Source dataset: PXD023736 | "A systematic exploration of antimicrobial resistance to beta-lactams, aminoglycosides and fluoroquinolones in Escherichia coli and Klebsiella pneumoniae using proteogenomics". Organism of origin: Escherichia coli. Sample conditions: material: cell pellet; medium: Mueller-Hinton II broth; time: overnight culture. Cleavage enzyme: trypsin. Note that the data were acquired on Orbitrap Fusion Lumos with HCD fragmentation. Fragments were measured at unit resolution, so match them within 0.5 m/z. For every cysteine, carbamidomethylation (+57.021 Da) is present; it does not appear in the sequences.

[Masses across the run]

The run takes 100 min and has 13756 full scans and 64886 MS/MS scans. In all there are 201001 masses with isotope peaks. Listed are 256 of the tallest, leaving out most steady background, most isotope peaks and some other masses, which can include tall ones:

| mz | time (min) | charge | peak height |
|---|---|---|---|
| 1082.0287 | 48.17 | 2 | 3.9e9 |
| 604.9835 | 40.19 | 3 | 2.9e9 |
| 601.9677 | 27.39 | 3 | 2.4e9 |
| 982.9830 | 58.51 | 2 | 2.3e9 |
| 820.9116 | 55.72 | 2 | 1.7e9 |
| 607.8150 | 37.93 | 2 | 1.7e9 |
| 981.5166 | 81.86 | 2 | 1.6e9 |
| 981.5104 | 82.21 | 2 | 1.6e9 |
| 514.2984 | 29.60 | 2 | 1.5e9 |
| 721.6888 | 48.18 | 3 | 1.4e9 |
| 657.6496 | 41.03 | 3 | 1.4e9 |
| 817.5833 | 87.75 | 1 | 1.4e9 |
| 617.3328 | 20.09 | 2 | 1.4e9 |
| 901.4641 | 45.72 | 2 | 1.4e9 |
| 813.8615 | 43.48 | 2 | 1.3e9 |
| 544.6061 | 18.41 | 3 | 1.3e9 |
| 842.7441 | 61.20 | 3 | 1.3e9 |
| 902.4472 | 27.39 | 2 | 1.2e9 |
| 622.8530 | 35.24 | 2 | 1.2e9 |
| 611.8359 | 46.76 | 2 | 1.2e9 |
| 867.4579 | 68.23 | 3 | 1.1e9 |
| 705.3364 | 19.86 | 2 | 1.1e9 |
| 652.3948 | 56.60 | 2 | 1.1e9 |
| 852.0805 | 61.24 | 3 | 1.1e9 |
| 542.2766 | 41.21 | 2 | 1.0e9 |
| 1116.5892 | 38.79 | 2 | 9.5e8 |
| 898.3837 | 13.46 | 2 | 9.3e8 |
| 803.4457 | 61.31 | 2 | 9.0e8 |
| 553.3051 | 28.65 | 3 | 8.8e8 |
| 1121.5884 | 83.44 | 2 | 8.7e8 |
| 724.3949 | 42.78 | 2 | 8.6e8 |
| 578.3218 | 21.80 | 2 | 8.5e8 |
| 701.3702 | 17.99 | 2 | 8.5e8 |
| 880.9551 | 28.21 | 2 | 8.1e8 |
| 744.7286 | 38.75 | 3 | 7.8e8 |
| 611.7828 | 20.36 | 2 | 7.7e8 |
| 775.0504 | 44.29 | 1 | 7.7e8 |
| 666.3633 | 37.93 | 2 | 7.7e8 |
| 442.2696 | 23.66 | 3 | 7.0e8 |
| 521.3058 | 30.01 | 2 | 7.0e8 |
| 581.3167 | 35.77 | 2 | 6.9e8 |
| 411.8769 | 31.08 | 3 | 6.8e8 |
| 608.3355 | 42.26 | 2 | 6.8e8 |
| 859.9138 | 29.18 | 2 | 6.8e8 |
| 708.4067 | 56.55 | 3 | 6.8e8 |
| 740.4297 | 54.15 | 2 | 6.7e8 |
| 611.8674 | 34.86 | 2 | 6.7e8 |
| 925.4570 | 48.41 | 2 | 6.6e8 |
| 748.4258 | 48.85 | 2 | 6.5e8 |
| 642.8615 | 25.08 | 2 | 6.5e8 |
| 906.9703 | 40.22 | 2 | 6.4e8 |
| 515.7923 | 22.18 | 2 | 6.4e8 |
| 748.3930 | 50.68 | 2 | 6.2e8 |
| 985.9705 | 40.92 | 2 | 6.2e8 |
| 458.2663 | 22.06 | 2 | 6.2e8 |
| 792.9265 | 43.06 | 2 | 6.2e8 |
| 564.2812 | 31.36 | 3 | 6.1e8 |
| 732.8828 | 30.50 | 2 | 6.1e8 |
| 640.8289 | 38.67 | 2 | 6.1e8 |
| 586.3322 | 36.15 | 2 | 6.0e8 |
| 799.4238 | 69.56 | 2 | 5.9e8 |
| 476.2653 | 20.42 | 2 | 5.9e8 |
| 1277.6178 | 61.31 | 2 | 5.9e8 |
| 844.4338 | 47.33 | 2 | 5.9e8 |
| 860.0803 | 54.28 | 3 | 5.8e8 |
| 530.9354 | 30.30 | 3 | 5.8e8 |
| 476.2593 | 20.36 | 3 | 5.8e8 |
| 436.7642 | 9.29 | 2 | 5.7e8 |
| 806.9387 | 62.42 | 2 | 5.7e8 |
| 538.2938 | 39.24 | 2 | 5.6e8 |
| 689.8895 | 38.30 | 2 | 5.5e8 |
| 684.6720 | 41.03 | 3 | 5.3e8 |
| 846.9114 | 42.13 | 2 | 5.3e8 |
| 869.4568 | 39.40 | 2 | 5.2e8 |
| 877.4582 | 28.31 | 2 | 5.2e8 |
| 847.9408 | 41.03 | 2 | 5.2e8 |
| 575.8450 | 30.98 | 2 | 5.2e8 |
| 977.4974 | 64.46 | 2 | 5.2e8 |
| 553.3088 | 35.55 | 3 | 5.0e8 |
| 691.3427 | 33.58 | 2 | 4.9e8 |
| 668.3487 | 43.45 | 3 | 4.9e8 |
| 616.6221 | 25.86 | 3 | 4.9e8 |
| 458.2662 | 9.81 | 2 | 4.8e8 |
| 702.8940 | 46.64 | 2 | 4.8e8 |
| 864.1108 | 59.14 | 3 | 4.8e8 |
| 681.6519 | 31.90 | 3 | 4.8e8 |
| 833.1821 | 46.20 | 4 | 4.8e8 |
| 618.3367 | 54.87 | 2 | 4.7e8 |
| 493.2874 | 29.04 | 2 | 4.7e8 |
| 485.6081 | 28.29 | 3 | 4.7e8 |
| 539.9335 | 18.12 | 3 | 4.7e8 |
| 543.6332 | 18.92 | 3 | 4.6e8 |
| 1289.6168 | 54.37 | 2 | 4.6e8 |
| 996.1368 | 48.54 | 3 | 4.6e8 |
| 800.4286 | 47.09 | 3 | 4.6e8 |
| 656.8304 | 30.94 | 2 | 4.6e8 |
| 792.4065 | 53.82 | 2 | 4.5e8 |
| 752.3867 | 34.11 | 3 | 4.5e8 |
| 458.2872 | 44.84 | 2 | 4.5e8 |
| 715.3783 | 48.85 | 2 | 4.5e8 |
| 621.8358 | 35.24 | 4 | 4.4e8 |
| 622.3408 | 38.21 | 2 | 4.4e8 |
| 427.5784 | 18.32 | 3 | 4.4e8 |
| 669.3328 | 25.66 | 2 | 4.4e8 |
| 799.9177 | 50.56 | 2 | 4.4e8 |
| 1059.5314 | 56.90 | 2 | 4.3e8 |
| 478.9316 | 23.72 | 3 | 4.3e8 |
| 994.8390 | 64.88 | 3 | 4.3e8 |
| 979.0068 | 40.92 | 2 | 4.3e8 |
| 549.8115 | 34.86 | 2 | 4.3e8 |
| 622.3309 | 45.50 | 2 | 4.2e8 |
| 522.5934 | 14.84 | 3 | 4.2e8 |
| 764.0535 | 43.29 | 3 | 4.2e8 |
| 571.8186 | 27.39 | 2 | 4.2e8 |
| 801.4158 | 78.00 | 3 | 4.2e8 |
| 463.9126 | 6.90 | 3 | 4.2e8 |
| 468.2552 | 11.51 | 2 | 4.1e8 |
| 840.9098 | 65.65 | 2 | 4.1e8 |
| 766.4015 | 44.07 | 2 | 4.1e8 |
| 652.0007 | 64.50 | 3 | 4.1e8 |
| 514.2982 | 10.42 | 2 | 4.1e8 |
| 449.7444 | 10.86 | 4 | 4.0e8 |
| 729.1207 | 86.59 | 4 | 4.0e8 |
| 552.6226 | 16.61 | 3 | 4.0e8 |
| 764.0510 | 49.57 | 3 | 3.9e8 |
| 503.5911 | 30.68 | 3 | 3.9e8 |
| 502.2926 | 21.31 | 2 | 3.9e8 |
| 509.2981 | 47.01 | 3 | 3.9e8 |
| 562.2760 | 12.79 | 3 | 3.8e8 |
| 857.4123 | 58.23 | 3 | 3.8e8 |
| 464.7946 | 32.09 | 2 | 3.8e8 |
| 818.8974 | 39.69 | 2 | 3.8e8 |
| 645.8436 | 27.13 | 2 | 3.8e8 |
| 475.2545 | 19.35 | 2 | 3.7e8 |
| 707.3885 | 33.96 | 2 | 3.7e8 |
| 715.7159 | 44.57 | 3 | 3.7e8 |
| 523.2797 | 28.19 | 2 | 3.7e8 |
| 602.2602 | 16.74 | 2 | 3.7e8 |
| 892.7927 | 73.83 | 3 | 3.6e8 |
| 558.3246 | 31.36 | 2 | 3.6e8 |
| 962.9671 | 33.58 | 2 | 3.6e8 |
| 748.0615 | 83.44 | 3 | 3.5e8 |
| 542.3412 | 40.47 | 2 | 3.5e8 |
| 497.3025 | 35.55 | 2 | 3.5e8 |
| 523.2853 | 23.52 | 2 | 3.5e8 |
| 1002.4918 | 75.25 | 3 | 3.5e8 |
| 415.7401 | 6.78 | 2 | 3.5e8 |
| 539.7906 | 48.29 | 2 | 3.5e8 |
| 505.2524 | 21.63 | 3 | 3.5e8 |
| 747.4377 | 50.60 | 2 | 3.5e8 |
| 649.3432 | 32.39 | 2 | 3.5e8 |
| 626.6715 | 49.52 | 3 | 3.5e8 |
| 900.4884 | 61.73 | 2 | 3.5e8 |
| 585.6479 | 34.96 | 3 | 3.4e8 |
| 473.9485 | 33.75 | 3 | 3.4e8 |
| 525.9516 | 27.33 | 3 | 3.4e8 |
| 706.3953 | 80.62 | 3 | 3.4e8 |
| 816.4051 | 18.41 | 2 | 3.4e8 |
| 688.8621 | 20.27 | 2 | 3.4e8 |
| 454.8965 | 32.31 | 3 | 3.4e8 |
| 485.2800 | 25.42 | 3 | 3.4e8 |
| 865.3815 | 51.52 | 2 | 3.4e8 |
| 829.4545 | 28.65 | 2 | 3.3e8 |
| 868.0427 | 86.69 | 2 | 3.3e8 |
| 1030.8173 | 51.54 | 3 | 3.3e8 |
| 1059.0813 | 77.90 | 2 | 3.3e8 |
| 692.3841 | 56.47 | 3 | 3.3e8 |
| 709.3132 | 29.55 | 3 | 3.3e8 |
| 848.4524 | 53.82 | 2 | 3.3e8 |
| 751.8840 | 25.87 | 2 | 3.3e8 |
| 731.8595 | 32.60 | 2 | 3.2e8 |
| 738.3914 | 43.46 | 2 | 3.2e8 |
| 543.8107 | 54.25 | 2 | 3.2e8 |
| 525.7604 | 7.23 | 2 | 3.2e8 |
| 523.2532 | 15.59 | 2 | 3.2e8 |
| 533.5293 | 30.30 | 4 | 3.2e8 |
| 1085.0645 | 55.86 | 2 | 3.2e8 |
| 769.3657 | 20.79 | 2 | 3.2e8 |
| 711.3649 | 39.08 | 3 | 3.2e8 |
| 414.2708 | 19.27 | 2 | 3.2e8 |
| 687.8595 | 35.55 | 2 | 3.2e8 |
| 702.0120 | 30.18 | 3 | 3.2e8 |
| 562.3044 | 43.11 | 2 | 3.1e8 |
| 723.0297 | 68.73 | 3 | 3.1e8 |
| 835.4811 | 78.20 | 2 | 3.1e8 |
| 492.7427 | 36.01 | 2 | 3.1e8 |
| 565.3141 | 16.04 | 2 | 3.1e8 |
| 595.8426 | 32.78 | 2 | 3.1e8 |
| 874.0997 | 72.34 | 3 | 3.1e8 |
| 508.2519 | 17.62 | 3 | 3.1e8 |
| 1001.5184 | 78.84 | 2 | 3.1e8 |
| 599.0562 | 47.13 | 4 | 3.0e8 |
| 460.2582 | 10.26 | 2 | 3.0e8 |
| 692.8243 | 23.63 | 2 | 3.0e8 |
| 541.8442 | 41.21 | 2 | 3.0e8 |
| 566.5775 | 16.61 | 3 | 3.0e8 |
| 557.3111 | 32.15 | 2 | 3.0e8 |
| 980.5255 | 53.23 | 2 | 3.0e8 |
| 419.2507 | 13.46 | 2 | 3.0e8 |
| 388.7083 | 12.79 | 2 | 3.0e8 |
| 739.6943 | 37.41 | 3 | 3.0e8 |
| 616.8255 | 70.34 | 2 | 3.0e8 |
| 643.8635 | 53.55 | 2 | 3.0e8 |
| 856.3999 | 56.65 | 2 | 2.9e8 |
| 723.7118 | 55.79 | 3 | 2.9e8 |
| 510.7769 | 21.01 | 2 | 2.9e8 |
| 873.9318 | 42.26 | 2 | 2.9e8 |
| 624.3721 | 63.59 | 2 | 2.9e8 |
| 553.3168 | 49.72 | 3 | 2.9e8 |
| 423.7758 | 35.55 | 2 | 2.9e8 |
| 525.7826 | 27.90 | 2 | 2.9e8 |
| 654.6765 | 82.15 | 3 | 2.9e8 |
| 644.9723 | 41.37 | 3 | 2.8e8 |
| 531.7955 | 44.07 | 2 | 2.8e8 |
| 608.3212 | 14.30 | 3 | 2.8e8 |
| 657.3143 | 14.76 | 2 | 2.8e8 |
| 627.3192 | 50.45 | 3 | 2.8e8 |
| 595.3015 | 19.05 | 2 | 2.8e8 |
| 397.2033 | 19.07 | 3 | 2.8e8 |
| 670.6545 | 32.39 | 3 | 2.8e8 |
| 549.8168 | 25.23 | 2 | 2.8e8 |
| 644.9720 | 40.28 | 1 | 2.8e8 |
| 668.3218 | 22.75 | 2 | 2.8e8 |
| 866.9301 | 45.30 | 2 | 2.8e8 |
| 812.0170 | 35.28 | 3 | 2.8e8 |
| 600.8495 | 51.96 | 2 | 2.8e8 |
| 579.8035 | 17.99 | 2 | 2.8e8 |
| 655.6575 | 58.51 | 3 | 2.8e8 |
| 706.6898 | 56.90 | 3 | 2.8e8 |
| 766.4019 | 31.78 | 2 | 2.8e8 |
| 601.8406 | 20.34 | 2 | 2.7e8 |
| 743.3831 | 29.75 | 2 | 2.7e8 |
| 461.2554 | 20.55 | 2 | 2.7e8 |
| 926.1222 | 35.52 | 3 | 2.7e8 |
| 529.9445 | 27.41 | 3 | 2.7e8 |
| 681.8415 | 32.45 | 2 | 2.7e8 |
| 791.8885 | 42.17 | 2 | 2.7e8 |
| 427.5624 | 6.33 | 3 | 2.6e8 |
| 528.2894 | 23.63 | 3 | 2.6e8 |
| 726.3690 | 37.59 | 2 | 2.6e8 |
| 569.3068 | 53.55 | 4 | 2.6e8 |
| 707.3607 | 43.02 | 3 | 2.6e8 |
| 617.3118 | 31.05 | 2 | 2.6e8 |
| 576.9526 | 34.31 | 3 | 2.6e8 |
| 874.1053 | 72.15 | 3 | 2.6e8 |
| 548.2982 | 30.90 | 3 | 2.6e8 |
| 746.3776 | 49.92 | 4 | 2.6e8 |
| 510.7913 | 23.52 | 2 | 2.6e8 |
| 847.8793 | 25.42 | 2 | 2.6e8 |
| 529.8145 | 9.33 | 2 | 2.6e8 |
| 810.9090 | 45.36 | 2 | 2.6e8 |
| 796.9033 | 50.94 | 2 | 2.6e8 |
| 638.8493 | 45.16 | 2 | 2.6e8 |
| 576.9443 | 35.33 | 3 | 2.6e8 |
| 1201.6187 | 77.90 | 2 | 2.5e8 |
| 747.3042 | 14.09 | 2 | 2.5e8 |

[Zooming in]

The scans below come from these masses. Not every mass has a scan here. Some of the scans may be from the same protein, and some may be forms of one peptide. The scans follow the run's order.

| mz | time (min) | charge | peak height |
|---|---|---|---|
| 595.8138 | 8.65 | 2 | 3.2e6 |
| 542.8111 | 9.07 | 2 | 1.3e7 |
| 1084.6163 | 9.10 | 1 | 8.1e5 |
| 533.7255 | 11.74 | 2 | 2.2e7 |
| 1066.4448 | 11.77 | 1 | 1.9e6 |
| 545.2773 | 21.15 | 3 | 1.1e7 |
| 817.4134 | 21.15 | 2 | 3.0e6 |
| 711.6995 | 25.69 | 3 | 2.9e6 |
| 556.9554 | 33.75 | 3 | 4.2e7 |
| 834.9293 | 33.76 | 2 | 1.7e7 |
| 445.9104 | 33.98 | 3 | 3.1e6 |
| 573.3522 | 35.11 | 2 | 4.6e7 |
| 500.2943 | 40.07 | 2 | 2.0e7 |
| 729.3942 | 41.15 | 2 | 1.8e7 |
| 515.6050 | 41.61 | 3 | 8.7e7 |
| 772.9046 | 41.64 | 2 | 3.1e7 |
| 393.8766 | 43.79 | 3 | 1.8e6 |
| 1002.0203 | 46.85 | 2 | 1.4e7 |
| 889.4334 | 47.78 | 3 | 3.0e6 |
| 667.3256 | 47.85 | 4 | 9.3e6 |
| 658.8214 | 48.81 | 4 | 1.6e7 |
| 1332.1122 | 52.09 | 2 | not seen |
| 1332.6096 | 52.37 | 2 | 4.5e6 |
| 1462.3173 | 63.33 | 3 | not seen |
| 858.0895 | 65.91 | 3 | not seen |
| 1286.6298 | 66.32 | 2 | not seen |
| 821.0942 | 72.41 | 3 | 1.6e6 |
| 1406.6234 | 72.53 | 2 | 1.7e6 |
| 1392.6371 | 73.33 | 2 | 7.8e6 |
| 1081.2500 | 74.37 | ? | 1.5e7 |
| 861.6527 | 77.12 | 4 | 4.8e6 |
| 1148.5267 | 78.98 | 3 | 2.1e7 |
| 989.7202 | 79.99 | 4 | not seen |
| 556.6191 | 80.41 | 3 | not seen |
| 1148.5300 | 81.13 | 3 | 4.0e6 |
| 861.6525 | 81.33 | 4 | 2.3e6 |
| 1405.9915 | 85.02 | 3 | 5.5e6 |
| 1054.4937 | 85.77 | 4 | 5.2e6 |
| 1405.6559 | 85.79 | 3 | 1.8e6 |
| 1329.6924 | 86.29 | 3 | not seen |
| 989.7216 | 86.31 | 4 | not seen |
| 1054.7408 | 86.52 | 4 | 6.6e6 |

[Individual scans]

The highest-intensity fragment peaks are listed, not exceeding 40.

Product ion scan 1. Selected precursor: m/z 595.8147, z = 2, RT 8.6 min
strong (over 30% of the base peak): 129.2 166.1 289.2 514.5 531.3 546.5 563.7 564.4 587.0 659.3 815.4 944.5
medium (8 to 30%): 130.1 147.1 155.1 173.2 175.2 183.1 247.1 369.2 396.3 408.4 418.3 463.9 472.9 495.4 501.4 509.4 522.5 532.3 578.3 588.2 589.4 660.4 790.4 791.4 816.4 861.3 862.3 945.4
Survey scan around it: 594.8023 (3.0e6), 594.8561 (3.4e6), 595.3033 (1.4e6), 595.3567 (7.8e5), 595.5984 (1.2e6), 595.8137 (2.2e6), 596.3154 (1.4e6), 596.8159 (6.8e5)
Proposed sequence: VM[Oxidation]EGVKLENR
Est. probability: 99%
Peaks accounted for:
m/z 175.2: y1
m/z 289.2: y2
m/z 418.3: y3
m/z 531.3: y4
m/z 659.3: y5
m/z 815.4: y7
m/z 408.4: y7^2
m/z 944.5: y8
m/z 472.9: y8^2
m/z 546.5: y9^2
m/z 247.1: b2
m/z 463.9: y8-18^2
m/z 587.0: p-18^2
m/z 816.4: y7 iso1
m/z 945.4: y8 iso1

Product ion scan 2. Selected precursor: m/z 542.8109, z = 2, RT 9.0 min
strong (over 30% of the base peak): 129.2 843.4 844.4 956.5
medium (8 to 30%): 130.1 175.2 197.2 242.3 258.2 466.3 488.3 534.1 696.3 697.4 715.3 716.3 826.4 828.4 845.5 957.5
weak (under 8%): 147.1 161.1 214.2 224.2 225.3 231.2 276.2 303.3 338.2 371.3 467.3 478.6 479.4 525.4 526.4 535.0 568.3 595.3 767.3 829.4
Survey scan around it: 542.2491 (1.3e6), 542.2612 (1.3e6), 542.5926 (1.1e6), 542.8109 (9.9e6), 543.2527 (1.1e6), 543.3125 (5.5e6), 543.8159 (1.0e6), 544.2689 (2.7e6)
Proposed sequence: KIFTEYRK
Est. probability: 99%
Peaks accounted for:
m/z 147.1: y1
m/z 303.3: y2
m/z 466.3: y3
m/z 595.3: y4
m/z 696.3: y5
m/z 843.4: y6
m/z 956.5: y7
m/z 242.3: b2
m/z 129.2: y1-18
m/z 826.4: y6-17
m/z 224.2: b2-18
m/z 371.3: b3-18
m/z 214.2: a2
m/z 534.1: p-18^2
m/z 467.3: y3 iso1
m/z 844.4: y6 iso1
m/z 957.5: y7 iso1

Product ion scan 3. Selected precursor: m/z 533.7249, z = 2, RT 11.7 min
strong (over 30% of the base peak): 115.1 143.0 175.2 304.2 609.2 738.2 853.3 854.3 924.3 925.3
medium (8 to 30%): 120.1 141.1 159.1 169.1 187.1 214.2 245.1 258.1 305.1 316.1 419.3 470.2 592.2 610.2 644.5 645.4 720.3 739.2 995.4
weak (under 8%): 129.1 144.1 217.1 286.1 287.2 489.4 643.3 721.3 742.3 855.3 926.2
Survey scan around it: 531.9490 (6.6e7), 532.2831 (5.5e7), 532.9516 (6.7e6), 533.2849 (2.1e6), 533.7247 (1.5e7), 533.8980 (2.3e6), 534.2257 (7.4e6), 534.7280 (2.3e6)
Proposed sequence: AAADEW[Trp->Kynurenin]DER
Est. probability: 90%
Peaks accounted for:
m/z 175.2: y1
m/z 304.2: y2
m/z 419.3: y3
m/z 609.2: y4
m/z 738.2: y5
m/z 853.3: y6
m/z 924.3: y7
m/z 995.4: y8
m/z 143.0: b2
m/z 214.2: b3
m/z 286.1: y2-18
m/z 287.2: y2-17
m/z 592.2: y4-17
m/z 720.3: y5-18
m/z 489.4: y8-18^2
m/z 115.1: a2
m/z 610.2: y4 iso1
m/z 739.2: y5 iso1
m/z 854.3: y6 iso1
m/z 925.3: y7 iso1

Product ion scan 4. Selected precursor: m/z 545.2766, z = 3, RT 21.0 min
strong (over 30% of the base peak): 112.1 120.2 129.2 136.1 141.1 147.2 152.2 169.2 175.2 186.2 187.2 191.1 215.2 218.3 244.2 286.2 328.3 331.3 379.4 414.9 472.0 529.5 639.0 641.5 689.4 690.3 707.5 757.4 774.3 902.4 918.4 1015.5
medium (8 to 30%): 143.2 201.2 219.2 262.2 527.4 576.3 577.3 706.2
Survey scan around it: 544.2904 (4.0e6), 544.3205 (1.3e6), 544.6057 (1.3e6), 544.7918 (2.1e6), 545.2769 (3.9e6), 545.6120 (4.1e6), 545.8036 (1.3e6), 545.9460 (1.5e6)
Proposed sequence: ANATAW[Trp->Kynurenin]LKDNPETAK
Est. probability: 85%
Peaks accounted for:
m/z 147.2: y1
m/z 218.3: y2
m/z 774.3: y7
m/z 902.4: y8
m/z 1015.5: y9
m/z 639.0: y11^2
m/z 689.4: y12^2
m/z 186.2: b2
m/z 201.2: y2-17
m/z 527.4: y5-18
m/z 129.2: y1-18 or b3^2

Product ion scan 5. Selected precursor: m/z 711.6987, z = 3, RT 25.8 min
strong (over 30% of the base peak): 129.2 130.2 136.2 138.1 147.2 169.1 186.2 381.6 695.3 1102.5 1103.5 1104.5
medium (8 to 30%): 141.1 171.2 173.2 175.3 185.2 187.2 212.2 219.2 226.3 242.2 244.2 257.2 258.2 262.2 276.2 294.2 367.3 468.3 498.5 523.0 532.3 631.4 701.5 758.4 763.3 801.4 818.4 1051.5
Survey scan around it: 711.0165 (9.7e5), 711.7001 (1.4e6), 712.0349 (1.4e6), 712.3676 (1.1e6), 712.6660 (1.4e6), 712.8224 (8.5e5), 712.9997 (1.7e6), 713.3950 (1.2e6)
Proposed sequence: ANATAW[Trp->Kynurenin]LKDNPETAKEIEK
Est. probability: 35%
Peaks accounted for:
m/z 147.2: y1
m/z 276.2: y2
m/z 818.4: y7
m/z 523.0: y9^2
m/z 701.5: y12^2
m/z 468.3: y12^3
m/z 758.4: y13^2
m/z 186.2: b2
m/z 257.2: b3
m/z 258.2: y2-18
m/z 801.4: y7-17
m/z 169.1: b2-17
m/z 129.2: y1-18 or b3^2

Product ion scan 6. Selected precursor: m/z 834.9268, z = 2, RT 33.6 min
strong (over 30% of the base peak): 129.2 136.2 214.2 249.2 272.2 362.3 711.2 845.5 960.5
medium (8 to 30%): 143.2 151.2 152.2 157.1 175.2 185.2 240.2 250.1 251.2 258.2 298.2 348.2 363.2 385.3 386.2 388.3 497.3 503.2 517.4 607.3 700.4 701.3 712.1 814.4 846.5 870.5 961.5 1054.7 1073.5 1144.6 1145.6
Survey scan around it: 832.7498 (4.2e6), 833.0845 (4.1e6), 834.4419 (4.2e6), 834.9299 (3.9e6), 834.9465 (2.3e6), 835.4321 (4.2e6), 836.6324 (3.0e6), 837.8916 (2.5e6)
Proposed sequence: TM[Oxidation]LYAIN[Deamidated]GGVDEKLK
Est. probability: 90%
Peaks accounted for:
m/z 388.3: y3
m/z 517.4: y4
m/z 845.5: y8
m/z 960.5: y9
m/z 1073.5: y10
m/z 1144.6: y11
m/z 711.2: y13^2
m/z 249.2: b2
m/z 362.3: b3
m/z 129.2: y1-18
m/z 497.3: a4
m/z 136.2: imm. Y
m/z 363.2: b3 iso1
m/z 846.5: y8 iso1
m/z 961.5: y9 iso1
m/z 1145.6: y11 iso1

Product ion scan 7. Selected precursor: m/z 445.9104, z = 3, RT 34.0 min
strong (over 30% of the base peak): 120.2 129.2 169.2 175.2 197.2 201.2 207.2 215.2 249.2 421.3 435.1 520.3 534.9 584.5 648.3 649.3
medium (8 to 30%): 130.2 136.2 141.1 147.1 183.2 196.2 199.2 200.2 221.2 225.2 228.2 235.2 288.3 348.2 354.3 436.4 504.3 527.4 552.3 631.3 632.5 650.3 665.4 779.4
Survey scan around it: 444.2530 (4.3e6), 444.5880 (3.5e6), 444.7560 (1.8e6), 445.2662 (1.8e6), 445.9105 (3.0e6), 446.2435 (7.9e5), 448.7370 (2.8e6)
Proposed sequence: APVAESFIW[Trp->Kynurenin]RR
Est. probability: 85%
Peaks accounted for:
m/z 175.2: y1
m/z 435.1: y6^2
m/z 534.9: y8^2
m/z 584.5: y9^2
m/z 169.2: b2
m/z 504.3: y3-17
m/z 141.1: a2
m/z 120.2: imm. F

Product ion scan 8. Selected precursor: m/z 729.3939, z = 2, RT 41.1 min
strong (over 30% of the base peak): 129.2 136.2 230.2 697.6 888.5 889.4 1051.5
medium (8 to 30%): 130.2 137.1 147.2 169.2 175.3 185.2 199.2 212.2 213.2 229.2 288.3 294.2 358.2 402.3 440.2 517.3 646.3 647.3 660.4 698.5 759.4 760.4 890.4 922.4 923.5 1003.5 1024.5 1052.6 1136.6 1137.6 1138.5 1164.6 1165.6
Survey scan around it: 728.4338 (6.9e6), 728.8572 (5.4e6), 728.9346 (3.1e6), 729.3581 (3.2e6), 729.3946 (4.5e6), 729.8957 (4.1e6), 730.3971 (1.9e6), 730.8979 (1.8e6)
Proposed sequence: RVALYGIDYLM[Oxidation]K
Est. probability: 99%
Peaks accounted for:
m/z 147.2: y1
m/z 294.2: y2
m/z 440.2: b4
m/z 660.4: b6
m/z 888.5: b8
m/z 1051.5: b9
m/z 1164.6: b10
m/z 129.2: a1
m/z 1136.6: a10
m/z 136.2: imm. Y
m/z 889.4: b8 iso1
m/z 1052.6: b9 iso1
m/z 1165.6: b10 iso1

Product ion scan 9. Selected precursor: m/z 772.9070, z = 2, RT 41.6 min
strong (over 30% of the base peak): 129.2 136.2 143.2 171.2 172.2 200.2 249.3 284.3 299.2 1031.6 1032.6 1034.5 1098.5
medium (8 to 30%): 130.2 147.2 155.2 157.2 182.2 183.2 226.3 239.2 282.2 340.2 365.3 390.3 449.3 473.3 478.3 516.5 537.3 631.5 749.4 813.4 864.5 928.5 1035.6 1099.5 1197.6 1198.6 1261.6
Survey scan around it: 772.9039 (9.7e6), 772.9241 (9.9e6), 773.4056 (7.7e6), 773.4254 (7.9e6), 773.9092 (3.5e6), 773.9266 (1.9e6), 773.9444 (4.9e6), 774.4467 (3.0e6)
Proposed sequence: VALYGIDYLM[Oxidation]KDK
Est. probability: 99%
Peaks accounted for:
m/z 147.2: y1
m/z 390.3: y3
m/z 537.3: y4
m/z 813.4: y6
m/z 928.5: y7
m/z 1098.5: y9
m/z 1261.6: y10
m/z 631.5: y10^2
m/z 171.2: b2
m/z 284.3: b3
m/z 129.2: y1-18
m/z 143.2: a2
m/z 136.2: imm. Y
m/z 1099.5: y9 iso1

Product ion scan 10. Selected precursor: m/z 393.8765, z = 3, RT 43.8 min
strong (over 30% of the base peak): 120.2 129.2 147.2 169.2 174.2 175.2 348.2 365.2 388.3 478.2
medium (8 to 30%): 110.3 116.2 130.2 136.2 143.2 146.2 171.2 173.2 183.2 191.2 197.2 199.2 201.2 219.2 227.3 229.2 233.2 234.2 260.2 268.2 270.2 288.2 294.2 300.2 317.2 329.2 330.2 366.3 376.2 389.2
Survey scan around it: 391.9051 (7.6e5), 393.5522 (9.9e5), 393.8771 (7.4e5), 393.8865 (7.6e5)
Proposed sequence: APVAESFIW[Trp->Kynurenin]R
Est. probability: 90%
Peaks accounted for:
m/z 175.2: y1
m/z 365.2: y2
m/z 478.2: y3
m/z 169.2: b2
m/z 268.2: b3
m/z 388.3: p-18^3
m/z 120.2: imm. F

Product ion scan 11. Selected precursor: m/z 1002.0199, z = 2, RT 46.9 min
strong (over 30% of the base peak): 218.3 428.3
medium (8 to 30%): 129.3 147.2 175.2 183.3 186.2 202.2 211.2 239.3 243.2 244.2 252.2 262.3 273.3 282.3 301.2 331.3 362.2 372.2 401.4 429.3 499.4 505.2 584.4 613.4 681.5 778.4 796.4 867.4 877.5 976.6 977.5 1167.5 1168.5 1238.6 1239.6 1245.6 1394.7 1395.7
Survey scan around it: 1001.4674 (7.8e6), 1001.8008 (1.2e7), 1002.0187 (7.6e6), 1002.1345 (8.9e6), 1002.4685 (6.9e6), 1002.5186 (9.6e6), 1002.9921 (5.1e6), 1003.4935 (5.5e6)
Proposed sequence: KTHNQGVFDVYTPDILR
Est. probability: 90%
Peaks accounted for:
m/z 175.2: y1
m/z 401.4: y3
m/z 613.4: y5
m/z 877.5: y7
m/z 976.6: y8
m/z 1238.6: y10
m/z 1394.7: y12
m/z 499.4: y4-17
m/z 202.2: a2
m/z 977.5: y8 iso1
m/z 1239.6: y10 iso1
m/z 1395.7: y12 iso1

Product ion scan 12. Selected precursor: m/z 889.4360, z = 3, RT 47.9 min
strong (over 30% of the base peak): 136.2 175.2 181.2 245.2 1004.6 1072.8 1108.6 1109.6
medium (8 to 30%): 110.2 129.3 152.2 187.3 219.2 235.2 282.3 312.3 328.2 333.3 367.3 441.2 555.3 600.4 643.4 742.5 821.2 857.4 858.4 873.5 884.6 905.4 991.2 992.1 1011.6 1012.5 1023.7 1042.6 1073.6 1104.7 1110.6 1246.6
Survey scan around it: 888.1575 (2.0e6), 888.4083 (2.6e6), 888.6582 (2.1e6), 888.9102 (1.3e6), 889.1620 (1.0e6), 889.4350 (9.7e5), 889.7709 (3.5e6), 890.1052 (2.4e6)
Proposed sequence: M[Oxidation]PTIYGVM[Oxidation]THEEHPGPDVLLLER
Est. probability: 90%
Peaks accounted for:
m/z 175.2: y1
m/z 643.4: y5
m/z 742.5: y6
m/z 1011.6: y9
m/z 1108.6: y10
m/z 821.2: y14^2
m/z 1104.7: y19^2
m/z 245.2: b2
m/z 905.4: b16^2
m/z 1012.5: b18^2
m/z 1246.6: b22^2
m/z 328.2: b3-18
m/z 441.2: b4-18
m/z 110.2: imm. H
m/z 136.2: imm. Y
m/z 1109.6: y10 iso1

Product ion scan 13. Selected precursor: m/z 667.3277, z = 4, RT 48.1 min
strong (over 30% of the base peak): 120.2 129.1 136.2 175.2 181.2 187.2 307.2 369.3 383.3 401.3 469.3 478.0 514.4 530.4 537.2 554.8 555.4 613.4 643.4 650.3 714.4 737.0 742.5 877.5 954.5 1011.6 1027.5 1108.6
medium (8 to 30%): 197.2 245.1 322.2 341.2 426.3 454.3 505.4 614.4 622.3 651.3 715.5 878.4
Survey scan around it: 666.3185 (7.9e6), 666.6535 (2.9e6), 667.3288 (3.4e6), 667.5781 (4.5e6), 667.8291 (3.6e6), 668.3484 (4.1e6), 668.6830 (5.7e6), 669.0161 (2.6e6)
Same neutral mass as scan 12, at another charge and at about the same time. Shared peaks include that scan's b2, y1, y5, y6, y9 and y10.
Proposed sequence: M[Oxidation]PTIYGVM[Oxidation]THEEHPGPDVLLLER
Est. probability: 90%
Peaks accounted for:
m/z 175.2: y1
m/z 530.4: y4
m/z 643.4: y5
m/z 322.2: y5^2
m/z 742.5: y6
m/z 954.5: y8
m/z 478.0: y8^2
m/z 1011.6: y9
m/z 1108.6: y10
m/z 737.0: y19^3
m/z 245.1: b2
m/z 622.3: b5
m/z 120.2: a1
m/z 136.2: imm. Y

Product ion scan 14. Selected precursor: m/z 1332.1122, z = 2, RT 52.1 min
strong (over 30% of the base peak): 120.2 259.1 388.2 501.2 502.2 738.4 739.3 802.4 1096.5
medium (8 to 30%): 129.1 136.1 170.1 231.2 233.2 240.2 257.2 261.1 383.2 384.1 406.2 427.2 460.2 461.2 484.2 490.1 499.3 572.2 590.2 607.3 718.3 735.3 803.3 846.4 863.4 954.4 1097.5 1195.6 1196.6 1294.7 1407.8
Proposed sequence: EEFLADNPGIDAEDANVQQFNAQK
Est. probability: 90%
Peaks accounted for:
m/z 460.2: y4
m/z 607.3: y5
m/z 735.3: y6
m/z 863.4: y7
m/z 259.1: b2
m/z 406.2: b3
m/z 590.2: b5
m/z 129.1: y1-18
m/z 257.2: y2-18
m/z 718.3: y6-17
m/z 388.2: b3-18
m/z 501.2: b4-18
m/z 572.2: b5-18
m/z 802.4: b7-17
m/z 231.2: a2
m/z 120.2: imm. F
m/z 803.3: b7-17 iso1

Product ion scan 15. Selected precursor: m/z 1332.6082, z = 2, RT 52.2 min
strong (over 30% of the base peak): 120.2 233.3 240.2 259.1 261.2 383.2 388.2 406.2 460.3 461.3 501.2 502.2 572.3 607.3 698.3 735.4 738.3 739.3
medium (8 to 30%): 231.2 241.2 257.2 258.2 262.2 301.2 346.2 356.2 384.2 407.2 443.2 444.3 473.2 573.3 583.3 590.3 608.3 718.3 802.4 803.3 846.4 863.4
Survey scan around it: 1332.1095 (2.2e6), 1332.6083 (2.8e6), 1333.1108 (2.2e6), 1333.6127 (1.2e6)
Against scan 14, the neutral mass is about 0.99 Da heavier. Recurring here: that scan's b2, b3, b5, y4, y5, y6 and y7.
Proposed sequence: EEFLADN[Deamidated]PGIDAEDANVQQFNAQK
Est. probability: 55%
Other possibilities: EEFLADNPGIDAEDAN[Deamidated]VQQFNAQK, 20%; EEFLADNPGIDAEDANVQQFNAQK at M+1, 5%
Peaks accounted for (top candidate):
m/z 346.2: y3
m/z 460.3: y4
m/z 607.3: y5
m/z 735.4: y6
m/z 863.4: y7
m/z 259.1: b2
m/z 406.2: b3
m/z 590.3: b5
m/z 257.2: y2-18
m/z 258.2: y2-17
m/z 443.2: y4-17
m/z 718.3: y6-17
m/z 388.2: b3-18
m/z 501.2: b4-18
m/z 572.3: b5-18
m/z 802.4: b7-18
m/z 231.2: a2
m/z 846.4: y7-17 or y15^2
m/z 120.2: imm. F
m/z 407.2: b3 iso1

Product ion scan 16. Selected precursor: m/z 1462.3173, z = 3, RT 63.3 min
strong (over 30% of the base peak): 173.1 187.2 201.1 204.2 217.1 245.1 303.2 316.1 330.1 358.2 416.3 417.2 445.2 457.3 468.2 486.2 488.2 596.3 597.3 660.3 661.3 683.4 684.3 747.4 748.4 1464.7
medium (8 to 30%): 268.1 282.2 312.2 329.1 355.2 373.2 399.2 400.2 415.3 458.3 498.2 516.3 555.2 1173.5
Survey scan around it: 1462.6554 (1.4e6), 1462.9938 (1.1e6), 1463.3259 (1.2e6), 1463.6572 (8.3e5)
Proposed sequence: VSIDTSSLQYENDDLM[Oxidation]RPDFNNDDYAIACCVSPM[Oxidation]IVGK
Est. probability: 60%
Peaks accounted for:
m/z 204.2: y2
m/z 303.2: y3
m/z 416.3: y4
m/z 660.3: y6
m/z 747.4: y7
m/z 187.2: b2
m/z 415.3: b4
m/z 516.3: b5
m/z 399.2: y4-17
m/z 498.2: b5-18
m/z 282.2: b3-18 or y5^2

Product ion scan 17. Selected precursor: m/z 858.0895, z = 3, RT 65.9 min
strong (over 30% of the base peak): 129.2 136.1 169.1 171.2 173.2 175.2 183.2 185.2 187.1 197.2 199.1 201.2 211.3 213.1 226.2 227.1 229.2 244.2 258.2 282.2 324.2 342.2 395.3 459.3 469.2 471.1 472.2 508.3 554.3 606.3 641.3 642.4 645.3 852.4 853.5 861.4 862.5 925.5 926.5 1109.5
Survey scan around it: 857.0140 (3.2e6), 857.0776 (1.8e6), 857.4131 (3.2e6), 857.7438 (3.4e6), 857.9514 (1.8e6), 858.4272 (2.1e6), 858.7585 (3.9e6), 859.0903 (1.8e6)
Proposed sequence: ADVDKLPIPDPEDELGYVM[Oxidation]NAVR
Est. probability: 90%
Peaks accounted for:
m/z 175.2: y1
m/z 459.3: y4
m/z 606.3: y5
m/z 925.5: y8
m/z 187.1: b2
m/z 258.2: a3
m/z 136.1: imm. Y
m/z 926.5: y8 iso1

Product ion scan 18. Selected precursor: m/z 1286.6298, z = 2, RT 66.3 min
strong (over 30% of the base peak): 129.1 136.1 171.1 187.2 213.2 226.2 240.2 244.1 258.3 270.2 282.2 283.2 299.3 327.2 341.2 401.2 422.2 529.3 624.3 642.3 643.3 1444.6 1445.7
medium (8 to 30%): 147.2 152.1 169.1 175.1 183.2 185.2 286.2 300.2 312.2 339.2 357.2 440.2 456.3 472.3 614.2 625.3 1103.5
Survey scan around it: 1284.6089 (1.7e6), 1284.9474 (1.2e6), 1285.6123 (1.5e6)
Proposed sequence: ADVDKLPIPDPEDELGYVM[Oxidation]NAVR
Est. probability: 90%
Peaks accounted for:
m/z 175.1: y1
m/z 187.2: b2
m/z 286.2: b3
m/z 401.2: b4
m/z 529.3: b5
m/z 642.3: b6
m/z 327.2: y3-18
m/z 169.1: b2-18
m/z 624.3: b6-18
m/z 258.3: a3
m/z 614.2: a6
m/z 136.1: imm. Y
m/z 643.3: b6 iso1

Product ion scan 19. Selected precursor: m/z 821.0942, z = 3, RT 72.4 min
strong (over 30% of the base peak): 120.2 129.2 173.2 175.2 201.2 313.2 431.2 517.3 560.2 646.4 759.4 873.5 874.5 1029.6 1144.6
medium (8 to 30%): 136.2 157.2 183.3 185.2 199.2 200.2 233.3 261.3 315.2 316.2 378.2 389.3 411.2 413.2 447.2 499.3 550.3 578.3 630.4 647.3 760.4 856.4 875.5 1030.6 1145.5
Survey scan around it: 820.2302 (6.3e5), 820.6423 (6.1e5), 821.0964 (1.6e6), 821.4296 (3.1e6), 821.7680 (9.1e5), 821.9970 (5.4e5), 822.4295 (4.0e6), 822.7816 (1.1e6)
Proposed sequence: LAQFTSLQADLEN[Deamidated]GVNLEQTIR
Est. probability: 85%
Peaks accounted for:
m/z 175.2: y1
m/z 389.3: y3
m/z 517.3: y4
m/z 646.4: y5
m/z 759.4: y6
m/z 873.5: y7
m/z 1029.6: y9
m/z 1144.6: y10
m/z 185.2: b2
m/z 313.2: b3
m/z 499.3: y4-18
m/z 856.4: y7-17
m/z 630.4: b6-18
m/z 120.2: imm. F
m/z 647.3: y5 iso1
m/z 760.4: y6 iso1
m/z 874.5: y7 iso1
m/z 1030.6: y9 iso1
m/z 1145.5: y10 iso1

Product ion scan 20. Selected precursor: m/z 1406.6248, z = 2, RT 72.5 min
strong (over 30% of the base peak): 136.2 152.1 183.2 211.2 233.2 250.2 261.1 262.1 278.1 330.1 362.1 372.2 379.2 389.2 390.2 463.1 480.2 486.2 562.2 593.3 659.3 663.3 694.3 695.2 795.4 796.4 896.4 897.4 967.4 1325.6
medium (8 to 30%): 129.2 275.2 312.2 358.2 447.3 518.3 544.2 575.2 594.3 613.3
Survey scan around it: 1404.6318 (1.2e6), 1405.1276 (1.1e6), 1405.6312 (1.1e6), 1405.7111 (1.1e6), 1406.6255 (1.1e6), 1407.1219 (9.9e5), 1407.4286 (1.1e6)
Proposed sequence: NYTPYEGDESFLAGATEATTTLW[Dioxidation]DK
Est. probability: 40%
Peaks accounted for:
m/z 480.2: y3
m/z 593.3: y4
m/z 694.3: y5
m/z 795.4: y6
m/z 896.4: y7
m/z 967.4: y8
m/z 1325.6: y12
m/z 663.3: y12^2
m/z 278.1: b2
m/z 379.2: b3
m/z 129.2: y1-18
m/z 575.2: y4-18
m/z 261.1: b2-17
m/z 362.1: b3-17
m/z 250.2: a2
m/z 136.2: imm. Y
m/z 796.4: y6 iso1
m/z 897.4: y7 iso1

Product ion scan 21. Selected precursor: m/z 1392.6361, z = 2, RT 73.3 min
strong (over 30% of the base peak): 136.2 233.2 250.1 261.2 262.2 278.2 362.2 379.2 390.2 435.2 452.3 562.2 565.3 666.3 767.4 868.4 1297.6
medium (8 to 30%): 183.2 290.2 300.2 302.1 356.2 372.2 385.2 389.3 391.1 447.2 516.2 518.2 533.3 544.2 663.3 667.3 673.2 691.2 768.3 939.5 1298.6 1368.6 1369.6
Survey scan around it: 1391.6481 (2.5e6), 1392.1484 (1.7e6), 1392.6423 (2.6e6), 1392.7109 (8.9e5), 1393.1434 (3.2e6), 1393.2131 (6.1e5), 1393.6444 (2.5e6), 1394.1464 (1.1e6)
Proposed sequence: NYTPYEGDESFLAGATEATTTLW[Trp->Kynurenin]DK
Est. probability: 90%
Peaks accounted for:
m/z 262.2: y2
m/z 452.3: y3
m/z 565.3: y4
m/z 666.3: y5
m/z 767.4: y6
m/z 868.4: y7
m/z 939.5: y8
m/z 1297.6: y12
m/z 1368.6: y13
m/z 278.2: b2
m/z 379.2: b3
m/z 768.3: b6
m/z 435.2: y3-17
m/z 261.2: b2-17
m/z 362.2: b3-17
m/z 250.1: a2
m/z 136.2: imm. Y
m/z 667.3: y5 iso1
m/z 1298.6: y12 iso1
m/z 1369.6: y13 iso1

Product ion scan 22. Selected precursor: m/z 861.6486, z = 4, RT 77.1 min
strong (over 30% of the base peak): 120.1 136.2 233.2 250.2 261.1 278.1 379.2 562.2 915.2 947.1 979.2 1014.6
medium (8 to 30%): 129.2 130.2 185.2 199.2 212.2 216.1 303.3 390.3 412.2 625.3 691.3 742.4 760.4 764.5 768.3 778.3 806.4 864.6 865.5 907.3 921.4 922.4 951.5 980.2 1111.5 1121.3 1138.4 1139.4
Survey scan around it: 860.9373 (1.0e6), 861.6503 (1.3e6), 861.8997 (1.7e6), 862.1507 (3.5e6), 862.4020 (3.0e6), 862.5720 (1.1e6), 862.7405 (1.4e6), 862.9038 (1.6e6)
Proposed sequence: NYTPYEGDESFLAGATEATTTLW[Trp->Kynurenin]DKVM[Oxidation]EGVK
Est. probability: 40%
Peaks accounted for:
m/z 303.3: y3
m/z 806.4: y7
m/z 921.4: y8
m/z 1111.5: y9
m/z 764.5: y13^2
m/z 864.6: y15^2
m/z 915.2: y16^2
m/z 979.2: y18^2
m/z 1014.6: y19^2
m/z 278.1: b2
m/z 379.2: b3
m/z 768.3: b6
m/z 129.2: y1-18
m/z 130.2: y1-17
m/z 261.1: b2-17
m/z 922.4: b8-18
m/z 1138.4: b10-18
m/z 1139.4: b10-17
m/z 250.2: a2
m/z 120.1: imm. F
m/z 136.2: imm. Y

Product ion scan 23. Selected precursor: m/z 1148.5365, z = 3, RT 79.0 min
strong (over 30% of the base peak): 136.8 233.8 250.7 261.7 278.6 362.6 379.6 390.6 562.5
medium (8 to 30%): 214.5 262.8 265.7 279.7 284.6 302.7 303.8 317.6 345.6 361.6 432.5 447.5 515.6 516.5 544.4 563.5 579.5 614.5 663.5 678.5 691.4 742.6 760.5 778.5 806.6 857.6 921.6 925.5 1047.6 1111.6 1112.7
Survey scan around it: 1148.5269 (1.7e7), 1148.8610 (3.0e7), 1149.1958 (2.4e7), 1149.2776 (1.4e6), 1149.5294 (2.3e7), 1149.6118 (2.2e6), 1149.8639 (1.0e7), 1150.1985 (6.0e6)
Proposed sequence: NYTPYEGDESFLAGATEATTTLW[Trp->Kynurenin]DKVM[Oxidation]EGVK
Est. probability: 35%
Peaks accounted for:
m/z 432.5: y4
m/z 579.5: y5
m/z 678.5: y6
m/z 806.6: y7
m/z 921.6: y8
m/z 1111.6: y9
m/z 663.5: y11^2
m/z 379.6: b3
m/z 562.5: y5-17
m/z 563.5: y5-17 iso1
m/z 1112.7: y9 iso1

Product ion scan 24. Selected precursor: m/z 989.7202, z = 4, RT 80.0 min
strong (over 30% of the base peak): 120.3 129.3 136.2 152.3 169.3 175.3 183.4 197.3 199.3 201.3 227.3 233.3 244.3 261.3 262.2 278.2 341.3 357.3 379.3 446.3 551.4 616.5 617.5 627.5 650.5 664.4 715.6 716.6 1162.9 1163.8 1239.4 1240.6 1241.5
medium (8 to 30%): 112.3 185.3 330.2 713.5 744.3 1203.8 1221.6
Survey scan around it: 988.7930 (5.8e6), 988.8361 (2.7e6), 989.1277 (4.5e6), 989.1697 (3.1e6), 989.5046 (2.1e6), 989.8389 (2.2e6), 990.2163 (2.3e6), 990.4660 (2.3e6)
Proposed sequence: none found

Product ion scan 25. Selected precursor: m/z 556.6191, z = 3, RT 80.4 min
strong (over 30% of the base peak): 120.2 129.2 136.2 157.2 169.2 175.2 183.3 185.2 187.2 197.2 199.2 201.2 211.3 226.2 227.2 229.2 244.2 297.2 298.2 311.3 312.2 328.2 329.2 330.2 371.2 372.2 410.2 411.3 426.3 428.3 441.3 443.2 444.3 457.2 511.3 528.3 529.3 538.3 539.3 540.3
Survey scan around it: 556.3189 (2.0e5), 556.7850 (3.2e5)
Proposed sequence: unknown

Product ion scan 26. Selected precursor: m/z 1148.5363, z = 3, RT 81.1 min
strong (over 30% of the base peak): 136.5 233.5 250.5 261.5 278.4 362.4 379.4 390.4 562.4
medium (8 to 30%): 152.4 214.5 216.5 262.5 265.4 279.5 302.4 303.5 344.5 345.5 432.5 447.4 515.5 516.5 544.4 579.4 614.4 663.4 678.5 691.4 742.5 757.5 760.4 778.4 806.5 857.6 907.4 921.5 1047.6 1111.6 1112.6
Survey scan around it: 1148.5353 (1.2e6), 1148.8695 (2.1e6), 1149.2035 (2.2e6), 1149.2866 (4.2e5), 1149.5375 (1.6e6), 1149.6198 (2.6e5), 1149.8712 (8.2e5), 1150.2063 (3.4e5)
Proposed sequence: NYTPYEGDESFLAGATEATTTLW[Trp->Kynurenin]DKVM[Oxidation]EGVK
Est. probability: 40%
Peaks accounted for:
m/z 303.5: y3
m/z 152.4: y3^2
m/z 432.5: y4
m/z 579.4: y5
m/z 678.5: y6
m/z 806.5: y7
m/z 921.5: y8
m/z 1111.6: y9
m/z 278.4: b2
m/z 379.4: b3
m/z 562.4: y5-17
m/z 250.5: a2
m/z 136.5: imm. Y
m/z 1112.6: y9 iso1

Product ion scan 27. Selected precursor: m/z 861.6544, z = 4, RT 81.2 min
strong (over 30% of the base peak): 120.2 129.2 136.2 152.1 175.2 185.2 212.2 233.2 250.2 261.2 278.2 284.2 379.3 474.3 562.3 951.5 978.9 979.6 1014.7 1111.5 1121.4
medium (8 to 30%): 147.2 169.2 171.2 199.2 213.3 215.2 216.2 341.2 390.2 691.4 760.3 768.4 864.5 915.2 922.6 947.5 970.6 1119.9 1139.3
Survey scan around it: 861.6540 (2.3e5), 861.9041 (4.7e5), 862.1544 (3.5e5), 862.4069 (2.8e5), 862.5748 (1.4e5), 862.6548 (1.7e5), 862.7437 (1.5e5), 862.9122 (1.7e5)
Proposed sequence: NYTPYEGDESFLAGATEATTTLW[Trp->Kynurenin]DKVM[Oxidation]EGVK
Est. probability: 35%
Peaks accounted for:
m/z 147.2: y1
m/z 152.1: y3^2
m/z 1111.5: y9
m/z 864.5: y15^2
m/z 915.2: y16^2
m/z 978.9: y18^2
m/z 1014.7: y19^2
m/z 278.2: b2
m/z 379.3: b3
m/z 768.4: b6
m/z 129.2: y1-18
m/z 261.2: b2-17
m/z 250.2: a2
m/z 120.2: imm. F
m/z 136.2: imm. Y

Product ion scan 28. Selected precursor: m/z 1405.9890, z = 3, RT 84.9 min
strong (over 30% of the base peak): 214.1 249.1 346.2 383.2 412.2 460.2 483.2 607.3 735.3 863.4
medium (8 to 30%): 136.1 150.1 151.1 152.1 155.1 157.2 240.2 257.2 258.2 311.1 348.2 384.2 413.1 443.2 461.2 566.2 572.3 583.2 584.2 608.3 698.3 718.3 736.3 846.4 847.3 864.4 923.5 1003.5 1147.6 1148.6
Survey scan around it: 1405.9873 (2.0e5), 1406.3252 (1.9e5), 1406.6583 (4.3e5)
Proposed sequence: TM[Oxidation]YATLEEAIDAAREEFLADNPGIDAEDANVQQFNAQK at M+1
Est. probability: 45%
Other possibilities: TM[Oxidation]YATLEEAIDAAREEFLADNPGIDAEDANVQQFN[Deamidated]AQK, 25%
Peaks accounted for (top candidate):
m/z 346.2: y3
m/z 460.2: y4
m/z 607.3: y5
m/z 735.3: y6
m/z 863.4: y7
m/z 1147.6: y10
m/z 249.1: b2
m/z 412.2: b3
m/z 483.2: b4
m/z 257.2: y2-18
m/z 258.2: y2-17
m/z 443.2: y4-17
m/z 718.3: y6-17
m/z 566.2: b5-18
m/z 136.1: imm. Y
m/z 413.1: b3 iso1
m/z 736.3: y6 iso1
m/z 864.4: y7 iso1

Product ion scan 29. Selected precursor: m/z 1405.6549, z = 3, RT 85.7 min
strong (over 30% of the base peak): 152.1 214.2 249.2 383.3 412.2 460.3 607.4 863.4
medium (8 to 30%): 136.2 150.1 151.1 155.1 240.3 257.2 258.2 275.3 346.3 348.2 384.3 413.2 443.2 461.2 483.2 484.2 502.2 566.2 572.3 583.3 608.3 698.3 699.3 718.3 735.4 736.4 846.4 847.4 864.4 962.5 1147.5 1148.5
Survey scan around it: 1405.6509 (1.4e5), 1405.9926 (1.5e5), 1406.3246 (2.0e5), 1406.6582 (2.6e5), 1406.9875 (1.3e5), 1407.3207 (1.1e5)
Against scan 14, this peptide measures about 1551.73 Da heavier. Recurring here: scan 14's y4, y5, y6 and y7.
Proposed sequence: TM[Oxidation]YATLEEAIDAAREEFLADNPGIDAEDANVQQFNAQK
Est. probability: 90%
Peaks accounted for:
m/z 275.3: y2
m/z 346.3: y3
m/z 460.3: y4
m/z 607.4: y5
m/z 735.4: y6
m/z 863.4: y7
m/z 962.5: y8
m/z 1147.5: y10
m/z 249.2: b2
m/z 412.2: b3
m/z 483.2: b4
m/z 257.2: y2-18
m/z 258.2: y2-17
m/z 443.2: y4-17
m/z 718.3: y6-17
m/z 566.2: b5-18
m/z 136.2: imm. Y
m/z 413.2: b3 iso1
m/z 736.4: y6 iso1
m/z 864.4: y7 iso1

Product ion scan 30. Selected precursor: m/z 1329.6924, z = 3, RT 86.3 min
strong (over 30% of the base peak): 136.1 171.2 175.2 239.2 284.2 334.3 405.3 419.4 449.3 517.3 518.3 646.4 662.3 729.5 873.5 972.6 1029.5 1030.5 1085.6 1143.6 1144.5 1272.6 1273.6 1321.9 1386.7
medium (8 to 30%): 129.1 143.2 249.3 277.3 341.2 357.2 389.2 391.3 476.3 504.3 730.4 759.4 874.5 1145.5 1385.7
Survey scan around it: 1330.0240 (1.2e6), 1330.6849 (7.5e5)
Proposed sequence: VALYGIDYLM[Oxidation]KDKLAQFTSLQADLENGVNLEQTIR at M+1
Est. probability: 70%
Other possibilities: VALYGIDYLM[Oxidation]KDKLAQFTSLQADLEN[Deamidated]GVNLEQTIR, 15%
Peaks accounted for (top candidate):
m/z 175.2: y1
m/z 389.2: y3
m/z 517.3: y4
m/z 646.4: y5
m/z 759.4: y6
m/z 873.5: y7
m/z 972.6: y8
m/z 1029.5: y9
m/z 1143.6: y10
m/z 1272.6: y11
m/z 1385.7: y12
m/z 1085.6: y28^3
m/z 171.2: b2
m/z 284.2: b3
m/z 504.3: b5
m/z 143.2: a2
m/z 476.3: a5
m/z 136.1: imm. Y
m/z 874.5: y7 iso1
m/z 1030.5: y9 iso1
m/z 1273.6: y11 iso1

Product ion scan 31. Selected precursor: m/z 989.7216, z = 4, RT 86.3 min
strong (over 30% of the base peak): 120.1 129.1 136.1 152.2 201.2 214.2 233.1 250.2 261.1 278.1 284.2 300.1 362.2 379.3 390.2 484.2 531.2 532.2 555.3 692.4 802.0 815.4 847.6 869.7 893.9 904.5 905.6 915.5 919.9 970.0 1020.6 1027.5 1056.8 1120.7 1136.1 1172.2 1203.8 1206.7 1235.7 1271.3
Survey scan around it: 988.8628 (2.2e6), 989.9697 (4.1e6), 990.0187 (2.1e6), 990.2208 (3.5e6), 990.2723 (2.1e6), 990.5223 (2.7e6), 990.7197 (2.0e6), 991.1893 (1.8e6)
Proposed sequence: NYTPYEGDESFLAGATEATTTLW[Trp->Kynurenin]DKVM[Oxidation]EGVKLENR
Est. probability: 35%
Peaks accounted for:
m/z 531.2: y4
m/z 815.4: y7
m/z 1020.6: y17^2
m/z 1120.7: y19^2
m/z 1206.7: y21^2
m/z 847.6: y23^3
m/z 278.1: b2
m/z 379.3: b3
m/z 250.2: a2
m/z 120.1: imm. F
m/z 136.1: imm. Y

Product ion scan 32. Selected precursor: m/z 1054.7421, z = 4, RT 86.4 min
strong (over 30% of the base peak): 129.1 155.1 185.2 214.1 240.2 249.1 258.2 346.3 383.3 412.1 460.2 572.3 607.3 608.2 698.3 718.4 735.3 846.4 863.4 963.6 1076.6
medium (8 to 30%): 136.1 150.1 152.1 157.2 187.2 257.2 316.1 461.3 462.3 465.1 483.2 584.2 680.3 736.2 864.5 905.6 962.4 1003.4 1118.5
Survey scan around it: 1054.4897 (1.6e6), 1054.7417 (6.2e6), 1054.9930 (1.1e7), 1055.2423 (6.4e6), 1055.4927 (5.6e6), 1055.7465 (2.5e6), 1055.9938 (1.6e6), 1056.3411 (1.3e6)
Proposed sequence: TM[Oxidation]YATLEEAIDAAREEFLADNPGIDAEDANVQQFNAQK at M+1
Est. probability: 70%
Other possibilities: TM[Oxidation]YATLEEAIDAAREEFLADN[Deamidated]PGIDAEDANVQQFNAQK, 10%
Peaks accounted for (top candidate):
m/z 346.3: y3
m/z 460.2: y4
m/z 607.3: y5
m/z 735.3: y6
m/z 863.4: y7
m/z 962.4: y8
m/z 1076.6: y9
m/z 249.1: b2
m/z 412.1: b3
m/z 483.2: b4
m/z 584.2: b5
m/z 129.1: y1-18
m/z 257.2: y2-18
m/z 465.1: b4-18
m/z 680.3: b6-17
m/z 136.1: imm. Y
m/z 736.2: y6 iso1
m/z 864.5: y7 iso1

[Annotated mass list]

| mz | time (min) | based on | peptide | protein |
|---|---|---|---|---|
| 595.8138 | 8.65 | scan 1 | VM[Oxidation]EGVKLENR | pflB |
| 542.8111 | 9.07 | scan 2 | KIFTEYRK | pflB |
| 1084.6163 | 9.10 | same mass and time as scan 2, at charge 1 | KIFTEYRK | pflB |
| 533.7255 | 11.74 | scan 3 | AAADEW[Trp->Kynurenin]DER | msyB |
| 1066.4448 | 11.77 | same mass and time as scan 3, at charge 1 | AAADEW[Trp->Kynurenin]DER | msyB |
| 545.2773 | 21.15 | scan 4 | ANATAW[Trp->Kynurenin]LKDNPETAK | recA |
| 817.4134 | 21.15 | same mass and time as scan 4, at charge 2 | ANATAW[Trp->Kynurenin]LKDNPETAK | recA |
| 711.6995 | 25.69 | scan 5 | ANATAW[Trp->Kynurenin]LKDNPETAKEIEK (only a guess) | recA, if the peptide is right |
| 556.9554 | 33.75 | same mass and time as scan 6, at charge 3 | TM[Oxidation]LYAIN[Deamidated]GGVDEKLK | pflB |
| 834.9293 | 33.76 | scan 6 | TM[Oxidation]LYAIN[Deamidated]GGVDEKLK | pflB |
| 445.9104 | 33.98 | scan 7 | APVAESFIW[Trp->Kynurenin]RR | ycbJ |
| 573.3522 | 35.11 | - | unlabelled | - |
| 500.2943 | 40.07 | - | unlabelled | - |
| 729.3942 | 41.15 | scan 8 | RVALYGIDYLM[Oxidation]K | pflB |
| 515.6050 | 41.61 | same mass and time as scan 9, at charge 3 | VALYGIDYLM[Oxidation]KDK | pflB |
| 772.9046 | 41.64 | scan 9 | VALYGIDYLM[Oxidation]KDK | pflB |
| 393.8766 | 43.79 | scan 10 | APVAESFIW[Trp->Kynurenin]R | ycbJ |
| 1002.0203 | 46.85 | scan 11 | KTHNQGVFDVYTPDILR | pflB |
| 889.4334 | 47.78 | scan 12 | M[Oxidation]PTIYGVM[Oxidation]THEEHPGPDVLLLER | ycbJ |
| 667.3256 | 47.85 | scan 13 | M[Oxidation]PTIYGVM[Oxidation]THEEHPGPDVLLLER | ycbJ |
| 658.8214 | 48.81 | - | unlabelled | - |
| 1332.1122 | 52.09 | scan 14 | EEFLADNPGIDAEDANVQQFNAQK | msyB |
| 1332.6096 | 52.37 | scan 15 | EEFLADN[Deamidated]PGIDAEDANVQQFNAQK (uncertain) | msyB, if the peptide is right |
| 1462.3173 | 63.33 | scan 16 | VSIDTSSLQYENDDLM[Oxidation]RPDFNNDDYAIACCVSPM[Oxidation]IVGK (uncertain) | pflB, if the peptide is right |
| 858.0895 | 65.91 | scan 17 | ADVDKLPIPDPEDELGYVM[Oxidation]NAVR | hemE |
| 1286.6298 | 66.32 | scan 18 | ADVDKLPIPDPEDELGYVM[Oxidation]NAVR | hemE |
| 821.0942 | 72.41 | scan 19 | LAQFTSLQADLEN[Deamidated]GVNLEQTIR | pflB |
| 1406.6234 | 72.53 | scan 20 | NYTPYEGDESFLAGATEATTTLW[Dioxidation]DK (only a guess) | pflB, if the peptide is right |
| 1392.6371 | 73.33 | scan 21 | NYTPYEGDESFLAGATEATTTLW[Trp->Kynurenin]DK | pflB |
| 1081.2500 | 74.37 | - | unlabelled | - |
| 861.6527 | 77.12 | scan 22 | NYTPYEGDESFLAGATEATTTLW[Trp->Kynurenin]DKVM[Oxidation]EGVK (only a guess) | pflB, if the peptide is right |
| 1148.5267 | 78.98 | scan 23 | NYTPYEGDESFLAGATEATTTLW[Trp->Kynurenin]DKVM[Oxidation]EGVK (only a guess) | pflB, if the peptide is right |
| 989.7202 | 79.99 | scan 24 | unlabelled | - |
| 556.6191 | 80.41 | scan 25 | unlabelled | - |
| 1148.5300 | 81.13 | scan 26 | NYTPYEGDESFLAGATEATTTLW[Trp->Kynurenin]DKVM[Oxidation]EGVK (only a guess) | pflB, if the peptide is right |
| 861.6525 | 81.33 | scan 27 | NYTPYEGDESFLAGATEATTTLW[Trp->Kynurenin]DKVM[Oxidation]EGVK (only a guess) | pflB, if the peptide is right |
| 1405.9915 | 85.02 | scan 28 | TM[Oxidation]YATLEEAIDAAREEFLADNPGIDAEDANVQQFNAQK at M+1 (only a guess) | msyB, if the peptide is right |
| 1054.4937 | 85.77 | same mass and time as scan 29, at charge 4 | TM[Oxidation]YATLEEAIDAAREEFLADNPGIDAEDANVQQFNAQK | msyB |
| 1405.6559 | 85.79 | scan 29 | TM[Oxidation]YATLEEAIDAAREEFLADNPGIDAEDANVQQFNAQK | msyB |
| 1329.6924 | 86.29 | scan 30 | VALYGIDYLM[Oxidation]KDKLAQFTSLQADLENGVNLEQTIR at M+1 (uncertain) | pflB |
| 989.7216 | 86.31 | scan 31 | NYTPYEGDESFLAGATEATTTLW[Trp->Kynurenin]DKVM[Oxidation]EGVKLENR (only a guess) | pflB, if the peptide is right |
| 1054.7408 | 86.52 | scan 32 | TM[Oxidation]YATLEEAIDAAREEFLADNPGIDAEDANVQQFNAQK at M+1 (uncertain) | msyB, if the peptide is right |

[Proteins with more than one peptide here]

- Scans 1, 2, 6, 8, 9, 11, 19, 21 and 30: 9 peptides of Formate acetyltransferase 1 (pflB, P09373). These scans cover residues 33-67, 136-159, 184-219 and 442-456 of its 760 residues. Scans 16, 20, 22, 23, 26, 27 and 31 may belong here too.
- Scans 3, 14 and 29: 3 peptides of Acidic protein MsyB (msyB, P25738). These scans cover residues 2-39 and 116-124 of its 124 residues. Scans 15, 28 and 32 may belong here too.
- Scans 7, 10, 12 and 13: 3 peptides of Uncharacterized protein YcbJ (ycbJ, P0AB04). These scans cover residues 72-94 and 252-262 of its 297 residues.